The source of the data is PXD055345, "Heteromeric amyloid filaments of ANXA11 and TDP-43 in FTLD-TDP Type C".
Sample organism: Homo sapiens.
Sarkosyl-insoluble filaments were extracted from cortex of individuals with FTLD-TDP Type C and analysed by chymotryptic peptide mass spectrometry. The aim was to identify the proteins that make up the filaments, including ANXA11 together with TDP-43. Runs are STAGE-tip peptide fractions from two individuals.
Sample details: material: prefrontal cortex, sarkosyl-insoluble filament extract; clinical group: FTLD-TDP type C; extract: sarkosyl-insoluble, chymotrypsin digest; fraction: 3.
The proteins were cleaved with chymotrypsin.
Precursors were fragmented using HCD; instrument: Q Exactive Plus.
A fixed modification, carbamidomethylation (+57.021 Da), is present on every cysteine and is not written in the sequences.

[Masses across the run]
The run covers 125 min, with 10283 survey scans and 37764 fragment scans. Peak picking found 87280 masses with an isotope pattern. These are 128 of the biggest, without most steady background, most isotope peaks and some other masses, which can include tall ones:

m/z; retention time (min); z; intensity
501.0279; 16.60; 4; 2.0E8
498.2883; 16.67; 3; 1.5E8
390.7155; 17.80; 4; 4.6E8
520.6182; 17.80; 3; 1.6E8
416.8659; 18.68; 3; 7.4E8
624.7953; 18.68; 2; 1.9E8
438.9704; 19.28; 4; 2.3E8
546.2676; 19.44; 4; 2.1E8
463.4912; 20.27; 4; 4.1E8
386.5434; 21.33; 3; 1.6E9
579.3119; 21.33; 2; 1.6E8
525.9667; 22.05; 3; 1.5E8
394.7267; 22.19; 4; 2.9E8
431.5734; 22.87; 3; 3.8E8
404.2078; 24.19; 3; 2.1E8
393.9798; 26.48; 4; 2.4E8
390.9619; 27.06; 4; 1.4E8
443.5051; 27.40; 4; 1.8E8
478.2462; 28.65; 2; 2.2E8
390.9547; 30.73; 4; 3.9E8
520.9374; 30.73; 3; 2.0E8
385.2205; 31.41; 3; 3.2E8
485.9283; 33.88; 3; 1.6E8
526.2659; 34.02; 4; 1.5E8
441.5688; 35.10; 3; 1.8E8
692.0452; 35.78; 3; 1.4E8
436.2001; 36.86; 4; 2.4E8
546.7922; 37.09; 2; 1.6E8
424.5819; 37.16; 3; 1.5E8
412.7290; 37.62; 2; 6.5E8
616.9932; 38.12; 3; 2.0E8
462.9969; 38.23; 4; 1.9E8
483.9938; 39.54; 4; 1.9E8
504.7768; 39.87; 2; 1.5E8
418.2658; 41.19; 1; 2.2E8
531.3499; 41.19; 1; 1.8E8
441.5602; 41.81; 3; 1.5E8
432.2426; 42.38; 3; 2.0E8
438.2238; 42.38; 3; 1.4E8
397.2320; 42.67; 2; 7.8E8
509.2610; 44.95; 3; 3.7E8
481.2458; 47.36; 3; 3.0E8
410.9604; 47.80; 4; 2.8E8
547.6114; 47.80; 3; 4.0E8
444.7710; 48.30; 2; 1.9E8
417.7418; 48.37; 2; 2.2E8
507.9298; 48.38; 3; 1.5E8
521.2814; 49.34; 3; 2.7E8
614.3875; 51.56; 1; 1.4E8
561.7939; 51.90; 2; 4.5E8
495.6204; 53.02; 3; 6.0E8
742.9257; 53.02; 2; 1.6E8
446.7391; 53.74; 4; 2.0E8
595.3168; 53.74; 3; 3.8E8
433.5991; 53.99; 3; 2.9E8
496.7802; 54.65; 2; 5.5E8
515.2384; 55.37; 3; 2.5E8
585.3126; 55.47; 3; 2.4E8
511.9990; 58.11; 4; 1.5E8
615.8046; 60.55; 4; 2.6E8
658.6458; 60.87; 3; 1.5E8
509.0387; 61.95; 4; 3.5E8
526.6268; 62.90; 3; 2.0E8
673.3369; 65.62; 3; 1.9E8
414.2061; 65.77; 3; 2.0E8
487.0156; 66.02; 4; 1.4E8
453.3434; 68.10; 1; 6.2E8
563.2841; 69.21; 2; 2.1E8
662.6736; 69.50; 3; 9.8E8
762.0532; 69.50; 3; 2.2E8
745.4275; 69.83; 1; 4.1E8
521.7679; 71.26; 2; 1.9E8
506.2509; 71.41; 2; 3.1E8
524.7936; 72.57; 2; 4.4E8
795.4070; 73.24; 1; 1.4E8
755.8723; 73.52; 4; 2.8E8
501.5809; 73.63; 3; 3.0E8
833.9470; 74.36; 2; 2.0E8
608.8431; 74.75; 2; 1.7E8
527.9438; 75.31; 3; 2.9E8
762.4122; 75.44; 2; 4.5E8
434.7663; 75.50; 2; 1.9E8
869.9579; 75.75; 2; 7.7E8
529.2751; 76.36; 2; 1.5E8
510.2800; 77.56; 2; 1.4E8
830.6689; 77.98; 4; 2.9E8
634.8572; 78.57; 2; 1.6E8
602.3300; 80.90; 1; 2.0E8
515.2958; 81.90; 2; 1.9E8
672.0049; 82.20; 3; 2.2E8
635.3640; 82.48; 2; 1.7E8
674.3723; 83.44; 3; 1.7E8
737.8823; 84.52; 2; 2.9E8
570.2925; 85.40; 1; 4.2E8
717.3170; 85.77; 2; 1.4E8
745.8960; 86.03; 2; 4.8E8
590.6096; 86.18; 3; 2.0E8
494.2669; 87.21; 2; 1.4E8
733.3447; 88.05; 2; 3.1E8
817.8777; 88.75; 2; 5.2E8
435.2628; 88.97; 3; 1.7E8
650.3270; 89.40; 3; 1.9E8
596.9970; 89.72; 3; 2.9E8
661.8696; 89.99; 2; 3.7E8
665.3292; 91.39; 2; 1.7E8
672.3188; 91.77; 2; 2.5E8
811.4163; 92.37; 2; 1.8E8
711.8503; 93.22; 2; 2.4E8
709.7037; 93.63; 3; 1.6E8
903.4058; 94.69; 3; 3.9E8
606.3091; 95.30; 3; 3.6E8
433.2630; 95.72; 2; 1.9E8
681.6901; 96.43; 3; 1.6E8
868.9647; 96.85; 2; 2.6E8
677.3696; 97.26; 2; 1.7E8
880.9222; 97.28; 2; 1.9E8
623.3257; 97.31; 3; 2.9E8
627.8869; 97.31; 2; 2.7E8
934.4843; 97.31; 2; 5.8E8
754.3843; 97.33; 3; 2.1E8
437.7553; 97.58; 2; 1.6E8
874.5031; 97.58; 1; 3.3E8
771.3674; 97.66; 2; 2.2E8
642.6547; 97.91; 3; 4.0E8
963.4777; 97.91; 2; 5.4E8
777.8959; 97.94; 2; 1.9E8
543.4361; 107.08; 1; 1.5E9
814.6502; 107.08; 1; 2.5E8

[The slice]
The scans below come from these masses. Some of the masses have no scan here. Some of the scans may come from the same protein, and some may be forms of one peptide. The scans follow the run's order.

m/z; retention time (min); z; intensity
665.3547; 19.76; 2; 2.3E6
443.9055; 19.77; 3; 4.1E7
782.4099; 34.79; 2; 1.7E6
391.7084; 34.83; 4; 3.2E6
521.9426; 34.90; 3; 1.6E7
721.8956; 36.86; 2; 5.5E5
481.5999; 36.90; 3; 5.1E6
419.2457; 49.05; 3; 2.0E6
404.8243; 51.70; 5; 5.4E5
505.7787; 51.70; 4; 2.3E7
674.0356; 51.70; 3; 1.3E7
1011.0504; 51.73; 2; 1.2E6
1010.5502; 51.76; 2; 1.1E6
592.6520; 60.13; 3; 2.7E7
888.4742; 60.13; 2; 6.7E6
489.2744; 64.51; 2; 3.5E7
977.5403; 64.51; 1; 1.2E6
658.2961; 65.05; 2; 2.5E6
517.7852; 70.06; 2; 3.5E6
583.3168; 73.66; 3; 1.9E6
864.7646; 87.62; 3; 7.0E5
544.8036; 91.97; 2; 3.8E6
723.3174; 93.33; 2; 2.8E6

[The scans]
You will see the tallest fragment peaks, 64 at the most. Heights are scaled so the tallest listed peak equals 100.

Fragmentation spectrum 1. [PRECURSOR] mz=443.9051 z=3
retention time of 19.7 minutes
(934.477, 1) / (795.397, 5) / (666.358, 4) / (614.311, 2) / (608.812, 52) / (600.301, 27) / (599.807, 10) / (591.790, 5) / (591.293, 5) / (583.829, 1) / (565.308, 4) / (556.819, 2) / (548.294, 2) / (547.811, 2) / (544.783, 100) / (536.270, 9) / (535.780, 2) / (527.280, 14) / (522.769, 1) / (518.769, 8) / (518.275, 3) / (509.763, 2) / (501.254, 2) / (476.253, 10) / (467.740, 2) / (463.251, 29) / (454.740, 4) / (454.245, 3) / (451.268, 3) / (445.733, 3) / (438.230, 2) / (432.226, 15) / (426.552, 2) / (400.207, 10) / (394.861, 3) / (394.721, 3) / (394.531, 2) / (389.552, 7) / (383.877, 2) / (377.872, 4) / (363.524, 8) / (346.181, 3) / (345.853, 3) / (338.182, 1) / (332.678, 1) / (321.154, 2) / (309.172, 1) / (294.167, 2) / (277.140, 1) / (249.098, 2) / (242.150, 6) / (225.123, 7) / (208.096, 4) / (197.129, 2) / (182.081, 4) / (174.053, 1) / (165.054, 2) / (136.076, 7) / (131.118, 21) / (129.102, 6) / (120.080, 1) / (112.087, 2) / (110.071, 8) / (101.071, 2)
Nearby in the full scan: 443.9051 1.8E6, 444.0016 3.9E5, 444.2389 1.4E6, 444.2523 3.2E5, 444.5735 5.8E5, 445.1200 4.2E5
Shortlist:
1. LQHRETNLRY, probability 99%
Source protein: AP-2 complex subunit alpha-1 (AP2A1, O95782) (or a close relative)
What each peak is:
ion	m/z
y1	182.081
y2	338.182
y3	451.268
y4	565.308
y5	666.358
y6	795.397
y7 2+	476.253
y8 2+	544.783
y8 3+	363.524
y9 2+	608.812
b2	242.150
b5 2+	332.678
y2-NH3	321.154
y7-NH3	934.477
y7-NH3 2+	467.740
y8-H2O 2+	535.780
y8-NH3 2+	536.270
y9-H2O 2+	599.807
y9-NH3 2+	600.301
b2-NH3	225.123
prec-NH3 3+	438.230
internal HR	294.167
Q immonium	101.071
H immonium	110.071
R-NH3 immonium	112.087
Y immonium	136.076

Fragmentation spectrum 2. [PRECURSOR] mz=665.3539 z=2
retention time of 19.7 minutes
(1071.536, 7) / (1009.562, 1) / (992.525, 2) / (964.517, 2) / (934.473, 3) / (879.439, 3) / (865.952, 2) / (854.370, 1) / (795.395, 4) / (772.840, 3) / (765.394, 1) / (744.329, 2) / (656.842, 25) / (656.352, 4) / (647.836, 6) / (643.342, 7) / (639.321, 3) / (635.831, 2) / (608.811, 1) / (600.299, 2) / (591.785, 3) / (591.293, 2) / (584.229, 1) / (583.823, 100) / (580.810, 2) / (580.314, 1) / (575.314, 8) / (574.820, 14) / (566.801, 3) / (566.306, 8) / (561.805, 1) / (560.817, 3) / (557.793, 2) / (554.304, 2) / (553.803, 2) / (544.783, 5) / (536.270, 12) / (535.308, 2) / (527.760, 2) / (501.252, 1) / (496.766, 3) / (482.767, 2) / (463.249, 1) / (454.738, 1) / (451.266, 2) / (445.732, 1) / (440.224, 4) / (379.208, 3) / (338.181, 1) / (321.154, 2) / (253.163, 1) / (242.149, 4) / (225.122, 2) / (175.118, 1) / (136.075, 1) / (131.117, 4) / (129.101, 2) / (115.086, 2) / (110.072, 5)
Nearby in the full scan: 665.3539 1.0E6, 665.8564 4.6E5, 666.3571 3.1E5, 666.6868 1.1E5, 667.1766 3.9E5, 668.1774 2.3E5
The same neutral mass as scan 1, at another charge and at about the same time. The peaks in common include scan 1's b2, y2, y3, y6, y8 2+ and y9 2+.
Shortlist:
1. LQHRETNLRY, probability 99%
Source protein: AP-2 complex subunit alpha-1 (AP2A1, O95782) (or a close relative)
What each peak is:
ion	m/z
y2	338.181
y3	451.266
y6	795.395
y8 2+	544.783
y9 2+	608.811
b2	242.149
b3	379.208
b4	535.308
b6	765.394
b7	879.439
b7 2+	440.224
b8	992.525
b8 2+	496.766
b9 2+	574.820
y2-NH3	321.154
y7-NH3	934.473
y8-NH3	1071.536
y8-NH3 2+	536.270
y9-NH3 2+	600.299
b2-NH3	225.122
b9-NH3 2+	566.306
prec-H2O 2+	656.352
prec-NH3 2+	656.842
H immonium	110.072
Y immonium	136.075

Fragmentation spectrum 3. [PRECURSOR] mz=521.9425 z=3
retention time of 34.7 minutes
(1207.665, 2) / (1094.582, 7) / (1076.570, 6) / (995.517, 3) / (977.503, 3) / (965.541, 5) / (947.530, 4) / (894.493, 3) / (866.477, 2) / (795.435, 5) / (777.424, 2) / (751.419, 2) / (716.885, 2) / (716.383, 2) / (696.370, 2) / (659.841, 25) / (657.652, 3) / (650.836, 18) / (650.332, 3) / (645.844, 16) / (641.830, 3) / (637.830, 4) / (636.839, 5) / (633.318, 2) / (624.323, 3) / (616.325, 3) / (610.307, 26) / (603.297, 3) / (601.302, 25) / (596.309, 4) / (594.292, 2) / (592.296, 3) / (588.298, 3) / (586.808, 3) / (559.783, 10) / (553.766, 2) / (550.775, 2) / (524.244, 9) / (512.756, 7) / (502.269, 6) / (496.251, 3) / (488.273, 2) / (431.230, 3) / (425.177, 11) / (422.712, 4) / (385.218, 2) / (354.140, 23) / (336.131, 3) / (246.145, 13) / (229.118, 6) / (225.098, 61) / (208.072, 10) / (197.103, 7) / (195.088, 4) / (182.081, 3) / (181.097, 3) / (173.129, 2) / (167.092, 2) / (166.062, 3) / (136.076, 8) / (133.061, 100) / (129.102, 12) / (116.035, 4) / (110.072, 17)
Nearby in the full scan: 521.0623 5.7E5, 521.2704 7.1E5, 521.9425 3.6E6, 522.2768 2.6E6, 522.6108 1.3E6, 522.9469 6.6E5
Shortlist:
1. SHEAVKTHIDTVIN, probability 99%
Source protein: AP-2 complex subunit alpha-1 (AP2A1, O95782)
What each peak is:
ion	m/z
y1	133.061
y2	246.145
b2	225.098
b3	354.140
b4	425.177
b5	524.244
b9 2+	502.269
b10 2+	559.783
b11 2+	610.307
b12 2+	659.841
b13 2+	716.383
y1-NH3	116.035
y2-NH3	229.118
b3-H2O	336.131
b10-H2O 2+	550.775
b11-H2O 2+	601.302
b12-H2O 2+	650.836
a2	197.103
a5	496.251
H immonium	110.072
b13 2+ 13C	716.885

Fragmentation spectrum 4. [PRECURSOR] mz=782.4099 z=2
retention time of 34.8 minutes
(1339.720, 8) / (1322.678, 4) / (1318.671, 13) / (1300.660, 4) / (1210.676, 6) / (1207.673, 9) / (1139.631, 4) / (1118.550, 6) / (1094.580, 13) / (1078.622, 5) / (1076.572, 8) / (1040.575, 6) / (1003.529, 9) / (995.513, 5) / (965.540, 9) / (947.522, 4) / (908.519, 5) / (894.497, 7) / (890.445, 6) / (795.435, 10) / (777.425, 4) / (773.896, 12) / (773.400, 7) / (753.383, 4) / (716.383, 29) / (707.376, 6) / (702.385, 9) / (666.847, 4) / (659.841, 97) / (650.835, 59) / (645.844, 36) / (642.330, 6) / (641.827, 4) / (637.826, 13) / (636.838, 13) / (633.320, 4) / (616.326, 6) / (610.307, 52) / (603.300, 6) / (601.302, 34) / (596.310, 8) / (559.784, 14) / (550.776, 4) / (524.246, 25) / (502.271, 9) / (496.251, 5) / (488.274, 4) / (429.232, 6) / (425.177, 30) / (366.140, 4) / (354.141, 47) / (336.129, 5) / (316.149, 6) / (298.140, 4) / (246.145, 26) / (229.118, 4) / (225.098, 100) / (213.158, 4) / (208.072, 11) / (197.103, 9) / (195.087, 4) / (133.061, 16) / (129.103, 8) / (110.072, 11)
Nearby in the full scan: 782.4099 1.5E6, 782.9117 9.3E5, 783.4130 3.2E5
The same neutral mass as scan 3, in a different charge state and at about the same time. Shared peaks include that scan's b5, b9 2+, b10 2+, b11 2+, b12 2+, b13 2+, y1 and y2.
Shortlist:
1. SHEAVKTHIDTVIN, probability 99%
Source protein: AP-2 complex subunit alpha-1 (AP2A1, O95782)
What each peak is:
ion	m/z
y1	133.061
y2	246.145
y9	1040.575
y10	1139.631
y11	1210.676
y12	1339.720
b2	225.098
b3	354.141
b4	425.177
b5	524.246
b7	753.383
b8	890.445
b9	1003.529
b9 2+	502.271
b10	1118.550
b10 2+	559.784
b11 2+	610.307
b12	1318.671
b12 2+	659.841
b13 2+	716.383
y2-NH3	229.118
y4-NH3	429.232
b3-H2O	336.129
b10-H2O 2+	550.776
b11-H2O 2+	601.302
b12-H2O	1300.660
b12-H2O 2+	650.835
b13-H2O 2+	707.376
a2	197.103
a5	496.251
prec-H2O 2+	773.400
prec-NH3 2+	773.896
internal VI	213.158
internal DTV-H2O	298.140
internal DTV	316.149
H immonium	110.072

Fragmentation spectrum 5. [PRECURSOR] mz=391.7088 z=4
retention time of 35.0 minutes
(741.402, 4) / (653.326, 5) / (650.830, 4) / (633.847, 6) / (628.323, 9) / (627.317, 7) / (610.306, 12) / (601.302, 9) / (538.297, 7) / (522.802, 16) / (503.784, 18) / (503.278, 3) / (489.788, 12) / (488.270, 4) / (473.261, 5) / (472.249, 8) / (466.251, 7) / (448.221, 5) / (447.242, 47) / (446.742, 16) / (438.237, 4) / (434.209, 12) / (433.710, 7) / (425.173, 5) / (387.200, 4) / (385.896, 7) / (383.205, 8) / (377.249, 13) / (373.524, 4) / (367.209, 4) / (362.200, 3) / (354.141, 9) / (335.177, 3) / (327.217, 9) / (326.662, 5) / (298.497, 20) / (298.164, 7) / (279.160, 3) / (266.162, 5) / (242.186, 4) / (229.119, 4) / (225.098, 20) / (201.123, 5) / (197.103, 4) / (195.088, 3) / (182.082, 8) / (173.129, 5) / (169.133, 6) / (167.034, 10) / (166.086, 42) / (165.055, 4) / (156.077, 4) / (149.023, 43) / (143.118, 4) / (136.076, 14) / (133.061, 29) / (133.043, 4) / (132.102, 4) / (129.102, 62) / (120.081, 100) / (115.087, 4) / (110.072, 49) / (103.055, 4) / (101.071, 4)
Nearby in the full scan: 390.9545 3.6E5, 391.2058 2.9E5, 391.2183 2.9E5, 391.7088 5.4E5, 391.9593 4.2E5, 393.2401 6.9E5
The same neutral mass as scan 3, in a different charge state and at about the same time. The peaks in common include scan 3's b2, b3, b4, b11 2+ and y1.
Shortlist:
1. SHEAVKTHIDTVIN, probability 99%
Source protein: AP-2 complex subunit alpha-1 (AP2A1, O95782)
What each peak is:
ion	m/z
y1	133.061
y12 3+	447.242
b2	225.098
b3	354.141
b4	425.173
b10 3+	373.524
b11 2+	610.306
y2-NH3	229.119
b11-H2O 2+	601.302
b12-H2O 2+	650.830
a2	197.103
internal KTH	367.209
H immonium	110.072

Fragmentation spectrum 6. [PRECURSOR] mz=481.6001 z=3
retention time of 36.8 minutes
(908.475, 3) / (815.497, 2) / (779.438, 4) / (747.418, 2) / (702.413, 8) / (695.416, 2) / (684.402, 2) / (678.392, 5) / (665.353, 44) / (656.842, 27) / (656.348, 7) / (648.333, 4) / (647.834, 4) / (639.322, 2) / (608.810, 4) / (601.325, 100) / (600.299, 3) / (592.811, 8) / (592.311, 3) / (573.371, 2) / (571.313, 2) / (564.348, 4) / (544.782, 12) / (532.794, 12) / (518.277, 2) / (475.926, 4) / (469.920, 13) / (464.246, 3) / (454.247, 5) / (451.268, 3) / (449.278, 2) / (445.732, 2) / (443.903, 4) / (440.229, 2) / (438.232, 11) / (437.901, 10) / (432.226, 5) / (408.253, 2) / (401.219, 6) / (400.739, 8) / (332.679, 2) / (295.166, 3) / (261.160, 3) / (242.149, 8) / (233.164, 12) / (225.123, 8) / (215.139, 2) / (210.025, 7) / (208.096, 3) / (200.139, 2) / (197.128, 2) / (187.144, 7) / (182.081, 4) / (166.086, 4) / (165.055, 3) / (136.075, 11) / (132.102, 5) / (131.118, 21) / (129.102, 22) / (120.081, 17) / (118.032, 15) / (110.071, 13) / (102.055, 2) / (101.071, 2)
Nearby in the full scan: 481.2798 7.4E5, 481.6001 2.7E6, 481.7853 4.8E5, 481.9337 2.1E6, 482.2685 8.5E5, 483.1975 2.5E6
Relative to scan 1, this peptide measures about 113.09 Da heavier. Recurring here: scan 1's b2 and b5 2+. Shifted by that mass: that scan's y1 to 295.166 (y2 here), y2 to 451.268 (y3 here), y3 to 564.348 (y4 here), y4 to 678.392 (y5 here), y5 to 779.438 (y6 here).
Shortlist:
1. LQHRETNLRYL, probability 99%
Source protein: AP-2 complex subunit alpha-1 (AP2A1, O95782) (or a close relative)
What each peak is:
ion	m/z
y1	132.102
y2	295.166
y3	451.268
y4	564.348
y5	678.392
y6	779.438
y7	908.475
y8 2+	532.794
y9 2+	601.325
y9 3+	401.219
y10 2+	665.353
y10 3+	443.903
b2	242.149
b5 2+	332.679
b7 2+	440.229
b10 2+	656.348
y9-NH3 2+	592.811
y10-NH3 2+	656.842
b2-NH3	225.123
b4-NH3	518.277
b10-NH3 2+	647.834
prec-NH3 3+	475.926
Q immonium	101.071
E immonium	102.055
H immonium	110.071
Y immonium	136.075
b10-NH3 2+ 13C	648.333

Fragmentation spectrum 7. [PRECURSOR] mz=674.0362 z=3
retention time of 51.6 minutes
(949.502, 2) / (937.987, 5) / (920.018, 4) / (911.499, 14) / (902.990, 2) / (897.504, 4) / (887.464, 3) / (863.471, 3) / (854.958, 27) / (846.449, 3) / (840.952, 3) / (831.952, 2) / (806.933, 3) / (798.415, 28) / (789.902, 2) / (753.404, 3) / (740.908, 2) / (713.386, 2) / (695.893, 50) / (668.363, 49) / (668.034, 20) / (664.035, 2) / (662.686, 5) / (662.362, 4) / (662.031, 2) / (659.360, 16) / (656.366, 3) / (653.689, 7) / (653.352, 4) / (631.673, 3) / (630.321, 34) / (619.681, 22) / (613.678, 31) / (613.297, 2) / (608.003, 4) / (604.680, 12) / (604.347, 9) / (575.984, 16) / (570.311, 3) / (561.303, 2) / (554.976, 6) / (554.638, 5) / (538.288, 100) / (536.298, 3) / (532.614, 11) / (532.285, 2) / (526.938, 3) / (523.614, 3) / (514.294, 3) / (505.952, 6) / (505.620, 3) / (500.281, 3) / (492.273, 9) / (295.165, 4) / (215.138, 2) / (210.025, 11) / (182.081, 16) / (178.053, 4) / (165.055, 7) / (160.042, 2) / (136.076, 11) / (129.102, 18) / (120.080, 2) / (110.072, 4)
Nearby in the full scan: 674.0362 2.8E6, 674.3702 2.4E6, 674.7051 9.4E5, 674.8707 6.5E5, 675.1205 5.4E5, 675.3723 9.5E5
Shortlist:
1. KTERDVSVRQRAADLLY, probability 90%
Source protein: AP-2 complex subunit alpha-1 (AP2A1, O95782)
What each peak is:
ion	m/z
y1	182.081
y2	295.165
y8	949.502
y12 2+	695.893
y13 2+	753.404
y14 3+	554.638
b5	630.321
b9 2+	536.298
b14 2+	806.933
b15 2+	863.471
b16 2+	920.018
y15-NH3 2+	887.464
y16-NH3 2+	937.987
b5-NH3	613.297
b7-H2O	798.415
b13-NH3 2+	740.908
b15-NH3 2+	854.958
b16-NH3 2+	911.499
prec-H2O 3+	668.034
prec-NH3 3+	668.363
Y immonium	136.076
y14 3+ 13C	554.976

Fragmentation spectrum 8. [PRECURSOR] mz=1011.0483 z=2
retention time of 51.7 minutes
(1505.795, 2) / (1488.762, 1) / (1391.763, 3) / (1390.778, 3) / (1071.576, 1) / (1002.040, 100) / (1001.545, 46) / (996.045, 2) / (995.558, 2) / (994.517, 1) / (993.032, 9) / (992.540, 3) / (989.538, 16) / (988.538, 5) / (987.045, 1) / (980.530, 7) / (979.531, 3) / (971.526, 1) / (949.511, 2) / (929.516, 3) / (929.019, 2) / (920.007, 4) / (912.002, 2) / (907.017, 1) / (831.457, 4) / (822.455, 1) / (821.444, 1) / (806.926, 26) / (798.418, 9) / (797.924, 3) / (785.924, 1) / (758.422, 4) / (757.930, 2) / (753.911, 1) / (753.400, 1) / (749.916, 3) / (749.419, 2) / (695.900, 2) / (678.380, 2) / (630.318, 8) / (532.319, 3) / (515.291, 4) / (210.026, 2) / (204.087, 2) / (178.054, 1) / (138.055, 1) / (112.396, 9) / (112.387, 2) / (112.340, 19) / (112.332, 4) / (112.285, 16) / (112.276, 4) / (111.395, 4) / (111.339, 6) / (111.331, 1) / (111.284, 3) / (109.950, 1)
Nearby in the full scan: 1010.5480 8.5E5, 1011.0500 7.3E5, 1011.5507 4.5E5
Shortlist:
1. KTERDVSVRQRAADLLY picked at isotope +1, probability 99%
Source protein: AP-2 complex subunit alpha-1 (AP2A1, O95782)
What each peak is:
ion	m/z
y7	821.444
y8	949.511
y12	1390.778
y12 2+	695.900
y13	1505.795
y13 2+	753.400
y14 2+	831.457
b4	515.291
b5	630.318
b9	1071.576
b11 2+	678.380
b13 2+	749.419
b14 2+	806.926
b16 2+	920.007
y13-NH3	1488.762
y14-H2O 2+	822.455
b7-H2O	798.418
b14-H2O 2+	797.924
prec-H2O 2+	1001.545
prec-NH3 2+	1002.040
b13 2+ 13C	749.916

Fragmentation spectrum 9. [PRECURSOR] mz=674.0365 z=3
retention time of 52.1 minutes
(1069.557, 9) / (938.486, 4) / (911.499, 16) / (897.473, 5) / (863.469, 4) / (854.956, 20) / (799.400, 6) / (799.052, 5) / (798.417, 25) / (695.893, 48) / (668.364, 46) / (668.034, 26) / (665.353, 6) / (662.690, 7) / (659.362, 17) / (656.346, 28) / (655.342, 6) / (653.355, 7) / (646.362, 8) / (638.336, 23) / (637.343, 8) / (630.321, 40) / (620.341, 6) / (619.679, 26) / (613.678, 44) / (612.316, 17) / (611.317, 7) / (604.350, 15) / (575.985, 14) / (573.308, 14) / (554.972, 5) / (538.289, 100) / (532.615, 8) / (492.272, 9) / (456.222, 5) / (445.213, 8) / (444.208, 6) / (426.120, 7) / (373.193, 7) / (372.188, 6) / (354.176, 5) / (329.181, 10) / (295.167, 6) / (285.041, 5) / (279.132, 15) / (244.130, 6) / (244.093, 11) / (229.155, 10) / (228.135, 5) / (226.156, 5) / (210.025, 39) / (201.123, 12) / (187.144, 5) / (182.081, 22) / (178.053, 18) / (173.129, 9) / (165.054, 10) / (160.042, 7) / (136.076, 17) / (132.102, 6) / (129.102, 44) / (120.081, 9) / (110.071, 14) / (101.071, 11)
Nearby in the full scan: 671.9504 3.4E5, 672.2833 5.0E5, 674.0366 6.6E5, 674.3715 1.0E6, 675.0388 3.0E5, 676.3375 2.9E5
Same precursor as scan 7. Recurring here: scan 7's b5, b15 2+, y1, y2 and y12 2+.
Shortlist:
1. KTERDVSVRQRAADLLY, probability 90%
Source protein: AP-2 complex subunit alpha-1 (AP2A1, O95782)
What each peak is:
ion	m/z
y1	182.081
y2	295.167
y6	665.353
y11 2+	646.362
y12 2+	695.893
b5	630.321
b15 2+	863.469
b5-H2O	612.316
b7-H2O	798.417
b7-NH3	799.400
b8-H2O	897.473
b15-NH3 2+	854.956
b16-NH3 2+	911.499
prec-H2O 3+	668.034
prec-NH3 3+	668.364
Q immonium	101.071
Y immonium	136.076

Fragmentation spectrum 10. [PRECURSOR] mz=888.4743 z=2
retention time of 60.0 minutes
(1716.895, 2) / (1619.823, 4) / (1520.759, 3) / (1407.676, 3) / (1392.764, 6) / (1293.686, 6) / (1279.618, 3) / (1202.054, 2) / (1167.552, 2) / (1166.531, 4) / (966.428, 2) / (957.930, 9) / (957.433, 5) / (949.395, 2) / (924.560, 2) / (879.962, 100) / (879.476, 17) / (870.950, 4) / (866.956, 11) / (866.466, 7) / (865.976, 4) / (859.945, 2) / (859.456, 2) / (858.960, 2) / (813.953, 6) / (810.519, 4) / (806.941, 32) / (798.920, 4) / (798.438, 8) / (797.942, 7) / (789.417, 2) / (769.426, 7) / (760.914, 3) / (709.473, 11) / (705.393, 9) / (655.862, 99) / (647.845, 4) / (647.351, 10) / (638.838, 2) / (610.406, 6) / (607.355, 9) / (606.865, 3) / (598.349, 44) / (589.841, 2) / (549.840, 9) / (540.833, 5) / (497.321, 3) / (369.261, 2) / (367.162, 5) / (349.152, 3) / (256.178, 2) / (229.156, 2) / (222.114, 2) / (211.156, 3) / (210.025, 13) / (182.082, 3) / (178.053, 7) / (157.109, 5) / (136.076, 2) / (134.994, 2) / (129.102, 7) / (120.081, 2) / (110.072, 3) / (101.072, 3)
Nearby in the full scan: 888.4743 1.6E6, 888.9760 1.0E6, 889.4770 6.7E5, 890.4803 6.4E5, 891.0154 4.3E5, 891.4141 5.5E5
Shortlist:
1. RVLQIVTNRDDVQGY, probability 99%
Source protein: AP-2 complex subunit alpha-1 (AP2A1, O95782)
What each peak is:
ion	m/z
y1	182.082
y3	367.162
y8	966.428
y10	1166.531
y11	1279.618
y12	1407.676
y13	1520.759
y14	1619.823
b2	256.178
b3	369.261
b4	497.321
b5	610.406
b6	709.473
b7	810.519
b8	924.560
b9 2+	540.833
b10 2+	598.349
b11 2+	655.862
b12 2+	705.393
b13 2+	769.426
b14 2+	797.942
y3-H2O	349.152
y8-NH3	949.395
b10-NH3 2+	589.841
b11-NH3	1293.686
b11-NH3 2+	647.351
b12-NH3	1392.764
b13-NH3 2+	760.914
b14-NH3 2+	789.417
prec-H2O 2+	879.476
prec-NH3 2+	879.962
Q immonium	101.072
Y immonium	136.076
b14 2+ 13C	798.438

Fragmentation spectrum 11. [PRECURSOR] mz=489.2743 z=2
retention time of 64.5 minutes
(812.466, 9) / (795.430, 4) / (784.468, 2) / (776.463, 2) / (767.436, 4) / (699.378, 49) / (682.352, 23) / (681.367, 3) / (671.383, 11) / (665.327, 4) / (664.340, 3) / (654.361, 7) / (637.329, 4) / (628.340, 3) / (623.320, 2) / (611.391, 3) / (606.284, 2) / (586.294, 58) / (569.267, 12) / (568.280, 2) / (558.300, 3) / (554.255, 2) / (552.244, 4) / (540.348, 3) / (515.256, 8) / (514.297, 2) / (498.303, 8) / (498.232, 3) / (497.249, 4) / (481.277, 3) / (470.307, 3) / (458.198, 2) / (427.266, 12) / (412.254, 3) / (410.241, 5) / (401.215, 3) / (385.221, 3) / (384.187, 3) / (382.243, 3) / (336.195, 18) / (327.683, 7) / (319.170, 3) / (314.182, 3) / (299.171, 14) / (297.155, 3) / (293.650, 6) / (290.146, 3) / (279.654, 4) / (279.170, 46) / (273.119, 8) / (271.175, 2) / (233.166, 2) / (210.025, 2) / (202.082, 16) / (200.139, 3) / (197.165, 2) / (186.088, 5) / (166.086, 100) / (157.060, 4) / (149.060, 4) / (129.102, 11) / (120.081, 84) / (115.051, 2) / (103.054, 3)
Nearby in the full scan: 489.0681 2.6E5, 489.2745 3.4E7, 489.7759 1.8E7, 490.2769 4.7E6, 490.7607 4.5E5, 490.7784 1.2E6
Shortlist:
1. SNAKNAILF, probability 99%
Source protein: AP-2 complex subunit alpha-1 (AP2A1, O95782)
What each peak is:
ion	m/z
y1	166.086
y2	279.170
y7	776.463
b2	202.082
b3	273.119
b4	401.215
b5	515.256
b6	586.294
b6 2+	293.650
b7	699.378
b8	812.466
b4-NH3	384.187
b5-H2O	497.249
b5-NH3	498.232
b6-H2O	568.280
b6-NH3	569.267
b7-H2O	681.367
b7-NH3	682.352
b8-NH3	795.430
a6	558.300
a7	671.383
a8	784.468
internal NA	186.088
internal AK	200.139
internal NAI	299.171
internal NAK	314.182
internal AKNA	385.221
internal NAIL	412.254
internal KNAI	427.266
F immonium	120.081

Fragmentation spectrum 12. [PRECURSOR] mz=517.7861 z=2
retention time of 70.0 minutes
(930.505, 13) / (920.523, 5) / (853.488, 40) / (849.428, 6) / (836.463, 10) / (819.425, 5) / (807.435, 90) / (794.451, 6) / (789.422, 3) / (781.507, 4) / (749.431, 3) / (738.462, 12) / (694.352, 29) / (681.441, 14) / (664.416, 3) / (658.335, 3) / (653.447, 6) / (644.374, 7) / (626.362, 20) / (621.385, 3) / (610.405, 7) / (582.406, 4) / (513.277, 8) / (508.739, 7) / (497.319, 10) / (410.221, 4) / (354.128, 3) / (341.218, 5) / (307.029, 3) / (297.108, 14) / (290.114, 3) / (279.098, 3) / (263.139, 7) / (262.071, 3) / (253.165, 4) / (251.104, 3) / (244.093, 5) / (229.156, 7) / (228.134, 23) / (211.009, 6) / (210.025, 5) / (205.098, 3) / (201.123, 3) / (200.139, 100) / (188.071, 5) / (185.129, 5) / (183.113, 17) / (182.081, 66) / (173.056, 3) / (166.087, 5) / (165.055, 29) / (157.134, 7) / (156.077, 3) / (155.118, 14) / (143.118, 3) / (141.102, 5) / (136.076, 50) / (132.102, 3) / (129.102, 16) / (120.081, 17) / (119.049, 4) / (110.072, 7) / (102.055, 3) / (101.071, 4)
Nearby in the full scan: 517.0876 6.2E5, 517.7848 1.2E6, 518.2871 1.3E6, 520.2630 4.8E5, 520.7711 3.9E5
Shortlist:
1. NLIRIAGDY, probability 99%
Source protein: AP-2 complex subunit alpha-1 (AP2A1, O95782) (or a close relative)
What each peak is:
ion	m/z
y1	182.081
y2	297.108
y3	354.128
y6	694.352
y7	807.435
y8	920.523
b2	228.134
b3	341.218
b4	497.319
b5	610.405
b6	681.441
b7	738.462
b8	853.488
y2-H2O	279.098
y7-H2O	789.422
b6-NH3	664.416
b8-NH3	836.463
a2	200.139
a5	582.406
a6	653.447
internal IA-CO	157.134
internal GD	173.056
internal IA	185.129
internal AGD	244.093
Y immonium	136.076

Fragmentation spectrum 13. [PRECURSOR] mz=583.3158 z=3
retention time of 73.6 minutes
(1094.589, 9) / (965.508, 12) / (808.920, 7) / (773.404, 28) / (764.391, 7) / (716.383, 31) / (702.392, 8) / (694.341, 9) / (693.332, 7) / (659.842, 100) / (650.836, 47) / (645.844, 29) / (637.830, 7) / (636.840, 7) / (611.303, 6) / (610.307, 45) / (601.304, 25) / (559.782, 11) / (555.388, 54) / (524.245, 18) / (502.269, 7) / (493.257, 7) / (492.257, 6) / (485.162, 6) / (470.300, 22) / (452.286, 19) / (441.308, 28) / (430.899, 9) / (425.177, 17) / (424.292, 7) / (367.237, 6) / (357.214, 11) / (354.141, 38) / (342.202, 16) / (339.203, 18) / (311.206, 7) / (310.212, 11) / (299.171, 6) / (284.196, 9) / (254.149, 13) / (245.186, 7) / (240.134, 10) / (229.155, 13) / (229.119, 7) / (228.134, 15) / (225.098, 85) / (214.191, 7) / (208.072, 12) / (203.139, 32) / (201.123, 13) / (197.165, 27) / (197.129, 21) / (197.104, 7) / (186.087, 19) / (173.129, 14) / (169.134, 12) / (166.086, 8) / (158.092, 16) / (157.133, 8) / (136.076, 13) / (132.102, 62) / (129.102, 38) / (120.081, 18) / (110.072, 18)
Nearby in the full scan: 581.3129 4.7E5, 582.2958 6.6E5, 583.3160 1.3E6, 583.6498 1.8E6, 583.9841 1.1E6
Against scan 5, the neutral mass is about 184.12 Da heavier. The peaks in common include scan 5's b2, b3, b4 and b11 2+.
Shortlist:
1. SHEAVKTHIDTVINAL, probability 99%
Source protein: AP-2 complex subunit alpha-1 (AP2A1, O95782)
What each peak is:
ion	m/z
y1	132.102
y2	203.139
b2	225.098
b3	354.141
b4	425.177
b5	524.245
b9 2+	502.269
b10 2+	559.782
b11 2+	610.307
b12 2+	659.842
b13 2+	716.383
b14 2+	773.404
b15 2+	808.920
y3-H2O	299.171
b11-H2O 2+	601.304
b12-H2O 2+	650.836
a2	197.104
internal NA-CO	158.092
internal TV-CO	173.129
internal NA	186.087
internal TV	201.123
internal IN	228.134
internal ID	229.119
H immonium	110.072

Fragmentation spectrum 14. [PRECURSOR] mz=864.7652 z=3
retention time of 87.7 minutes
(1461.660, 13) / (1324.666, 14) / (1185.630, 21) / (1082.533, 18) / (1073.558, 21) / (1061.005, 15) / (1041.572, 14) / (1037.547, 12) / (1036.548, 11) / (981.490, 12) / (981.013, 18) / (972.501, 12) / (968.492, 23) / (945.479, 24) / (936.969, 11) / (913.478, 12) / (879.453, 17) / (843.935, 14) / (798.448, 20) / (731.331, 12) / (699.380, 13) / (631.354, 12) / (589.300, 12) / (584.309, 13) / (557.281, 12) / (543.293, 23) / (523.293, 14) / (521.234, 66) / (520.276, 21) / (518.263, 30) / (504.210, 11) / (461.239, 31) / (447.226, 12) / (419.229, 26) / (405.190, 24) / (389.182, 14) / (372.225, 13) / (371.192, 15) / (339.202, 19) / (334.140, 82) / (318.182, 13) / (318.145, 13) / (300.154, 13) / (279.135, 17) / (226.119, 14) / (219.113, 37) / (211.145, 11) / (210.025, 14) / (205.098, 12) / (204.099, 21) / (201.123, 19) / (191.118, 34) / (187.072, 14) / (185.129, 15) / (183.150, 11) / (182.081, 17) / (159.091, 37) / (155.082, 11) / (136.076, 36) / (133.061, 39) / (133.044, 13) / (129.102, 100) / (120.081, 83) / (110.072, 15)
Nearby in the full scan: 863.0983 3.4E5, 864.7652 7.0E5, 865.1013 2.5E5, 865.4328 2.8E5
Shortlist:
1. GELFANQRRFPGHLFWDFQIN, probability 75%
2. something else, probability 25%
What each peak is:
ion	m/z
y1	133.061
y8	1082.533
y15 2+	981.013
y17 2+	1073.558
b2	187.072
b3	300.154
b4	447.226
b5	518.263
y15-NH3 2+	972.501
a4	419.229
internal ELFA	461.239
H immonium	110.072
F immonium	120.081
W immonium	159.091

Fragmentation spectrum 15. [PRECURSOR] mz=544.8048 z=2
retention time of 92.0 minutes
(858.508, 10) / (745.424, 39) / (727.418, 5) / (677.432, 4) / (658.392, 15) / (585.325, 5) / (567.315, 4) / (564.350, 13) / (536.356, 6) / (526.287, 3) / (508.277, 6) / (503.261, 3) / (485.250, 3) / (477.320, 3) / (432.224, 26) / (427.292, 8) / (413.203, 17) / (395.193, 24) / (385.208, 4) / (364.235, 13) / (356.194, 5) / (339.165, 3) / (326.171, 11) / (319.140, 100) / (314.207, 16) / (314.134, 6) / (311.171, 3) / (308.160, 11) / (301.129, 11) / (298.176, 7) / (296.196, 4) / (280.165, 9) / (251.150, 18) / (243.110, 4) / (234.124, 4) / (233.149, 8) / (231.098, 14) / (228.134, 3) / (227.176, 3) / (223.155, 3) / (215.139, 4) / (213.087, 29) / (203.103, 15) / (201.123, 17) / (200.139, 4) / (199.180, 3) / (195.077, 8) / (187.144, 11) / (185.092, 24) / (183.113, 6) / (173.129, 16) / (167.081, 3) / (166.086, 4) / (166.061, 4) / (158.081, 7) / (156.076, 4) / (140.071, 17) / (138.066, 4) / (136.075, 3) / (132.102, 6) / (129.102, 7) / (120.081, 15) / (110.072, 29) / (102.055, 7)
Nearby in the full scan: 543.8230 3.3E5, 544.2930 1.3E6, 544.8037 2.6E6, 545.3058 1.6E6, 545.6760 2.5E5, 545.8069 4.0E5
Shortlist:
1. ETISLIIHY, probability 95%
Source protein: AP-2 complex subunit alpha-1 (AP2A1, O95782)
What each peak is:
ion	m/z
y2	319.140
y3	432.224
y5	658.392
y6	745.424
y7	858.508
b2	231.098
y2-H2O	301.129
y6-H2O	727.418
b2-H2O	213.087
b3-H2O	326.171
b4-H2O	413.203
b5-H2O	526.287
a1	102.055
a2	203.103
internal IS-CO	173.129
internal IS-H2O	183.113
internal TI-CO	187.144
internal LI-CO	199.180
internal IS	201.123
internal TI	215.139
internal IH-CO	223.155
internal LI	227.176
internal IH	251.150
internal ISL-H2O	296.196
internal ISL	314.207
internal IIH	364.235
internal ISLI	427.292
internal LIIH	477.320
H immonium	110.072
Y immonium	136.075

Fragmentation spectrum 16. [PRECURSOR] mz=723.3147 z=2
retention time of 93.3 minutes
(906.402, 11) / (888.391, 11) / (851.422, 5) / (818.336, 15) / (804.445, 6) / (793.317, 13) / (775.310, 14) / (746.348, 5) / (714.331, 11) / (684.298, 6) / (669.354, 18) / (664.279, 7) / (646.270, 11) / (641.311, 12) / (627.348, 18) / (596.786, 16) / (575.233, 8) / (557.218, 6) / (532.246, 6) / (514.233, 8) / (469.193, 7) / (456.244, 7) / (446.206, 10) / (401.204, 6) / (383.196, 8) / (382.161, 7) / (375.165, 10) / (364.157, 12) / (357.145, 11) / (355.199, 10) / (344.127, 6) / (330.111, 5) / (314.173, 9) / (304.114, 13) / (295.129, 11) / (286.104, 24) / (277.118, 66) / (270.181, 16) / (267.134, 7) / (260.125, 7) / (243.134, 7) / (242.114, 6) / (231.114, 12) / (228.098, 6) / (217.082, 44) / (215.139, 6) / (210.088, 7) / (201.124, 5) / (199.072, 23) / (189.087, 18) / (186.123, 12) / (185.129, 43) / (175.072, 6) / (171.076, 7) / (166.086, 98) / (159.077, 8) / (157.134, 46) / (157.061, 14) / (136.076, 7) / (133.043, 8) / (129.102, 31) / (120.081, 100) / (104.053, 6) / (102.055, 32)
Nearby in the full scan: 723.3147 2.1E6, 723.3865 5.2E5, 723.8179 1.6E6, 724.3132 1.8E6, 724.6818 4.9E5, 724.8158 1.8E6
Shortlist:
1. ALESMCTLASSEF, probability 99%
Source protein: AP-2 complex subunit alpha-1 (AP2A1, O95782) (or a close relative)
What each peak is:
ion	m/z
y1	166.086
y2	295.129
y3	382.161
y4	469.193
b2	185.129
b3	314.173
b4	401.204
b5	532.246
b7	793.317
b8	906.402
y2-H2O	277.118
b4-H2O	383.196
b5-H2O	514.233
b7-H2O	775.310
b8-H2O	888.391
a2	157.134
internal SS-H2O	157.061
internal AS	159.077
internal SS	175.072
internal ES-CO	189.087
internal ES-H2O	199.072
internal TL	215.139
internal ES	217.082
internal LE	243.134
internal SSE-H2O	286.104
internal SSE	304.114
internal CTLA	446.206
E immonium	102.055
M immonium	104.053
F immonium	120.081
C(cam) immonium	133.043

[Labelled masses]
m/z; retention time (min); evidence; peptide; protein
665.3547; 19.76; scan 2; LQHRETNLRY; AP2A1 (or a close relative)
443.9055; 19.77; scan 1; LQHRETNLRY; AP2A1 (or a close relative)
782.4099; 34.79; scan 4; SHEAVKTHIDTVIN; AP2A1
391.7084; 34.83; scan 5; SHEAVKTHIDTVIN; AP2A1
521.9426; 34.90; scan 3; SHEAVKTHIDTVIN; AP2A1
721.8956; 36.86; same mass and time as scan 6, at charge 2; LQHRETNLRYL; AP2A1 (or a close relative)
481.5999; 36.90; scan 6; LQHRETNLRYL; AP2A1 (or a close relative)
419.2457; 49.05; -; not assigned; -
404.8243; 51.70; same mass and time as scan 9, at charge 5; KTERDVSVRQRAADLLY; AP2A1
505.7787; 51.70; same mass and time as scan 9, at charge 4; KTERDVSVRQRAADLLY; AP2A1
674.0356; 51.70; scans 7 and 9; KTERDVSVRQRAADLLY; AP2A1
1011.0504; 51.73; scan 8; KTERDVSVRQRAADLLY picked at isotope +1; AP2A1
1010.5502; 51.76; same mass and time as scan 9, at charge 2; KTERDVSVRQRAADLLY; AP2A1
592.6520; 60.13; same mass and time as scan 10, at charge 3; RVLQIVTNRDDVQGY; AP2A1
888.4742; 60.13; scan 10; RVLQIVTNRDDVQGY; AP2A1
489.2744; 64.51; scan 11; SNAKNAILF; AP2A1
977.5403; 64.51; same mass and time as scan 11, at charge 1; SNAKNAILF; AP2A1
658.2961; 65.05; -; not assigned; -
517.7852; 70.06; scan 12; NLIRIAGDY; AP2A1 (or a close relative)
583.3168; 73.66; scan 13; SHEAVKTHIDTVINAL; AP2A1
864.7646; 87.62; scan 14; GELFANQRRFPGHLFWDFQIN (uncertain); -
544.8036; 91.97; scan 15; ETISLIIHY; AP2A1
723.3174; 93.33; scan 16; ALESMCTLASSEF; AP2A1 (or a close relative)

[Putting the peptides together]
- Scans 1, 2, 3, 4, 5, 6, 7, 8, 9, 10, 11, 12, 13, 15 and 16: 10 peptides of AP-2 complex subunit alpha-1 (AP2A1, O95782). These scans cover residues 303-320, 338-394, 448-456 and 464-478 of its 977 residues. 4 of the peptides could also come from a close relative.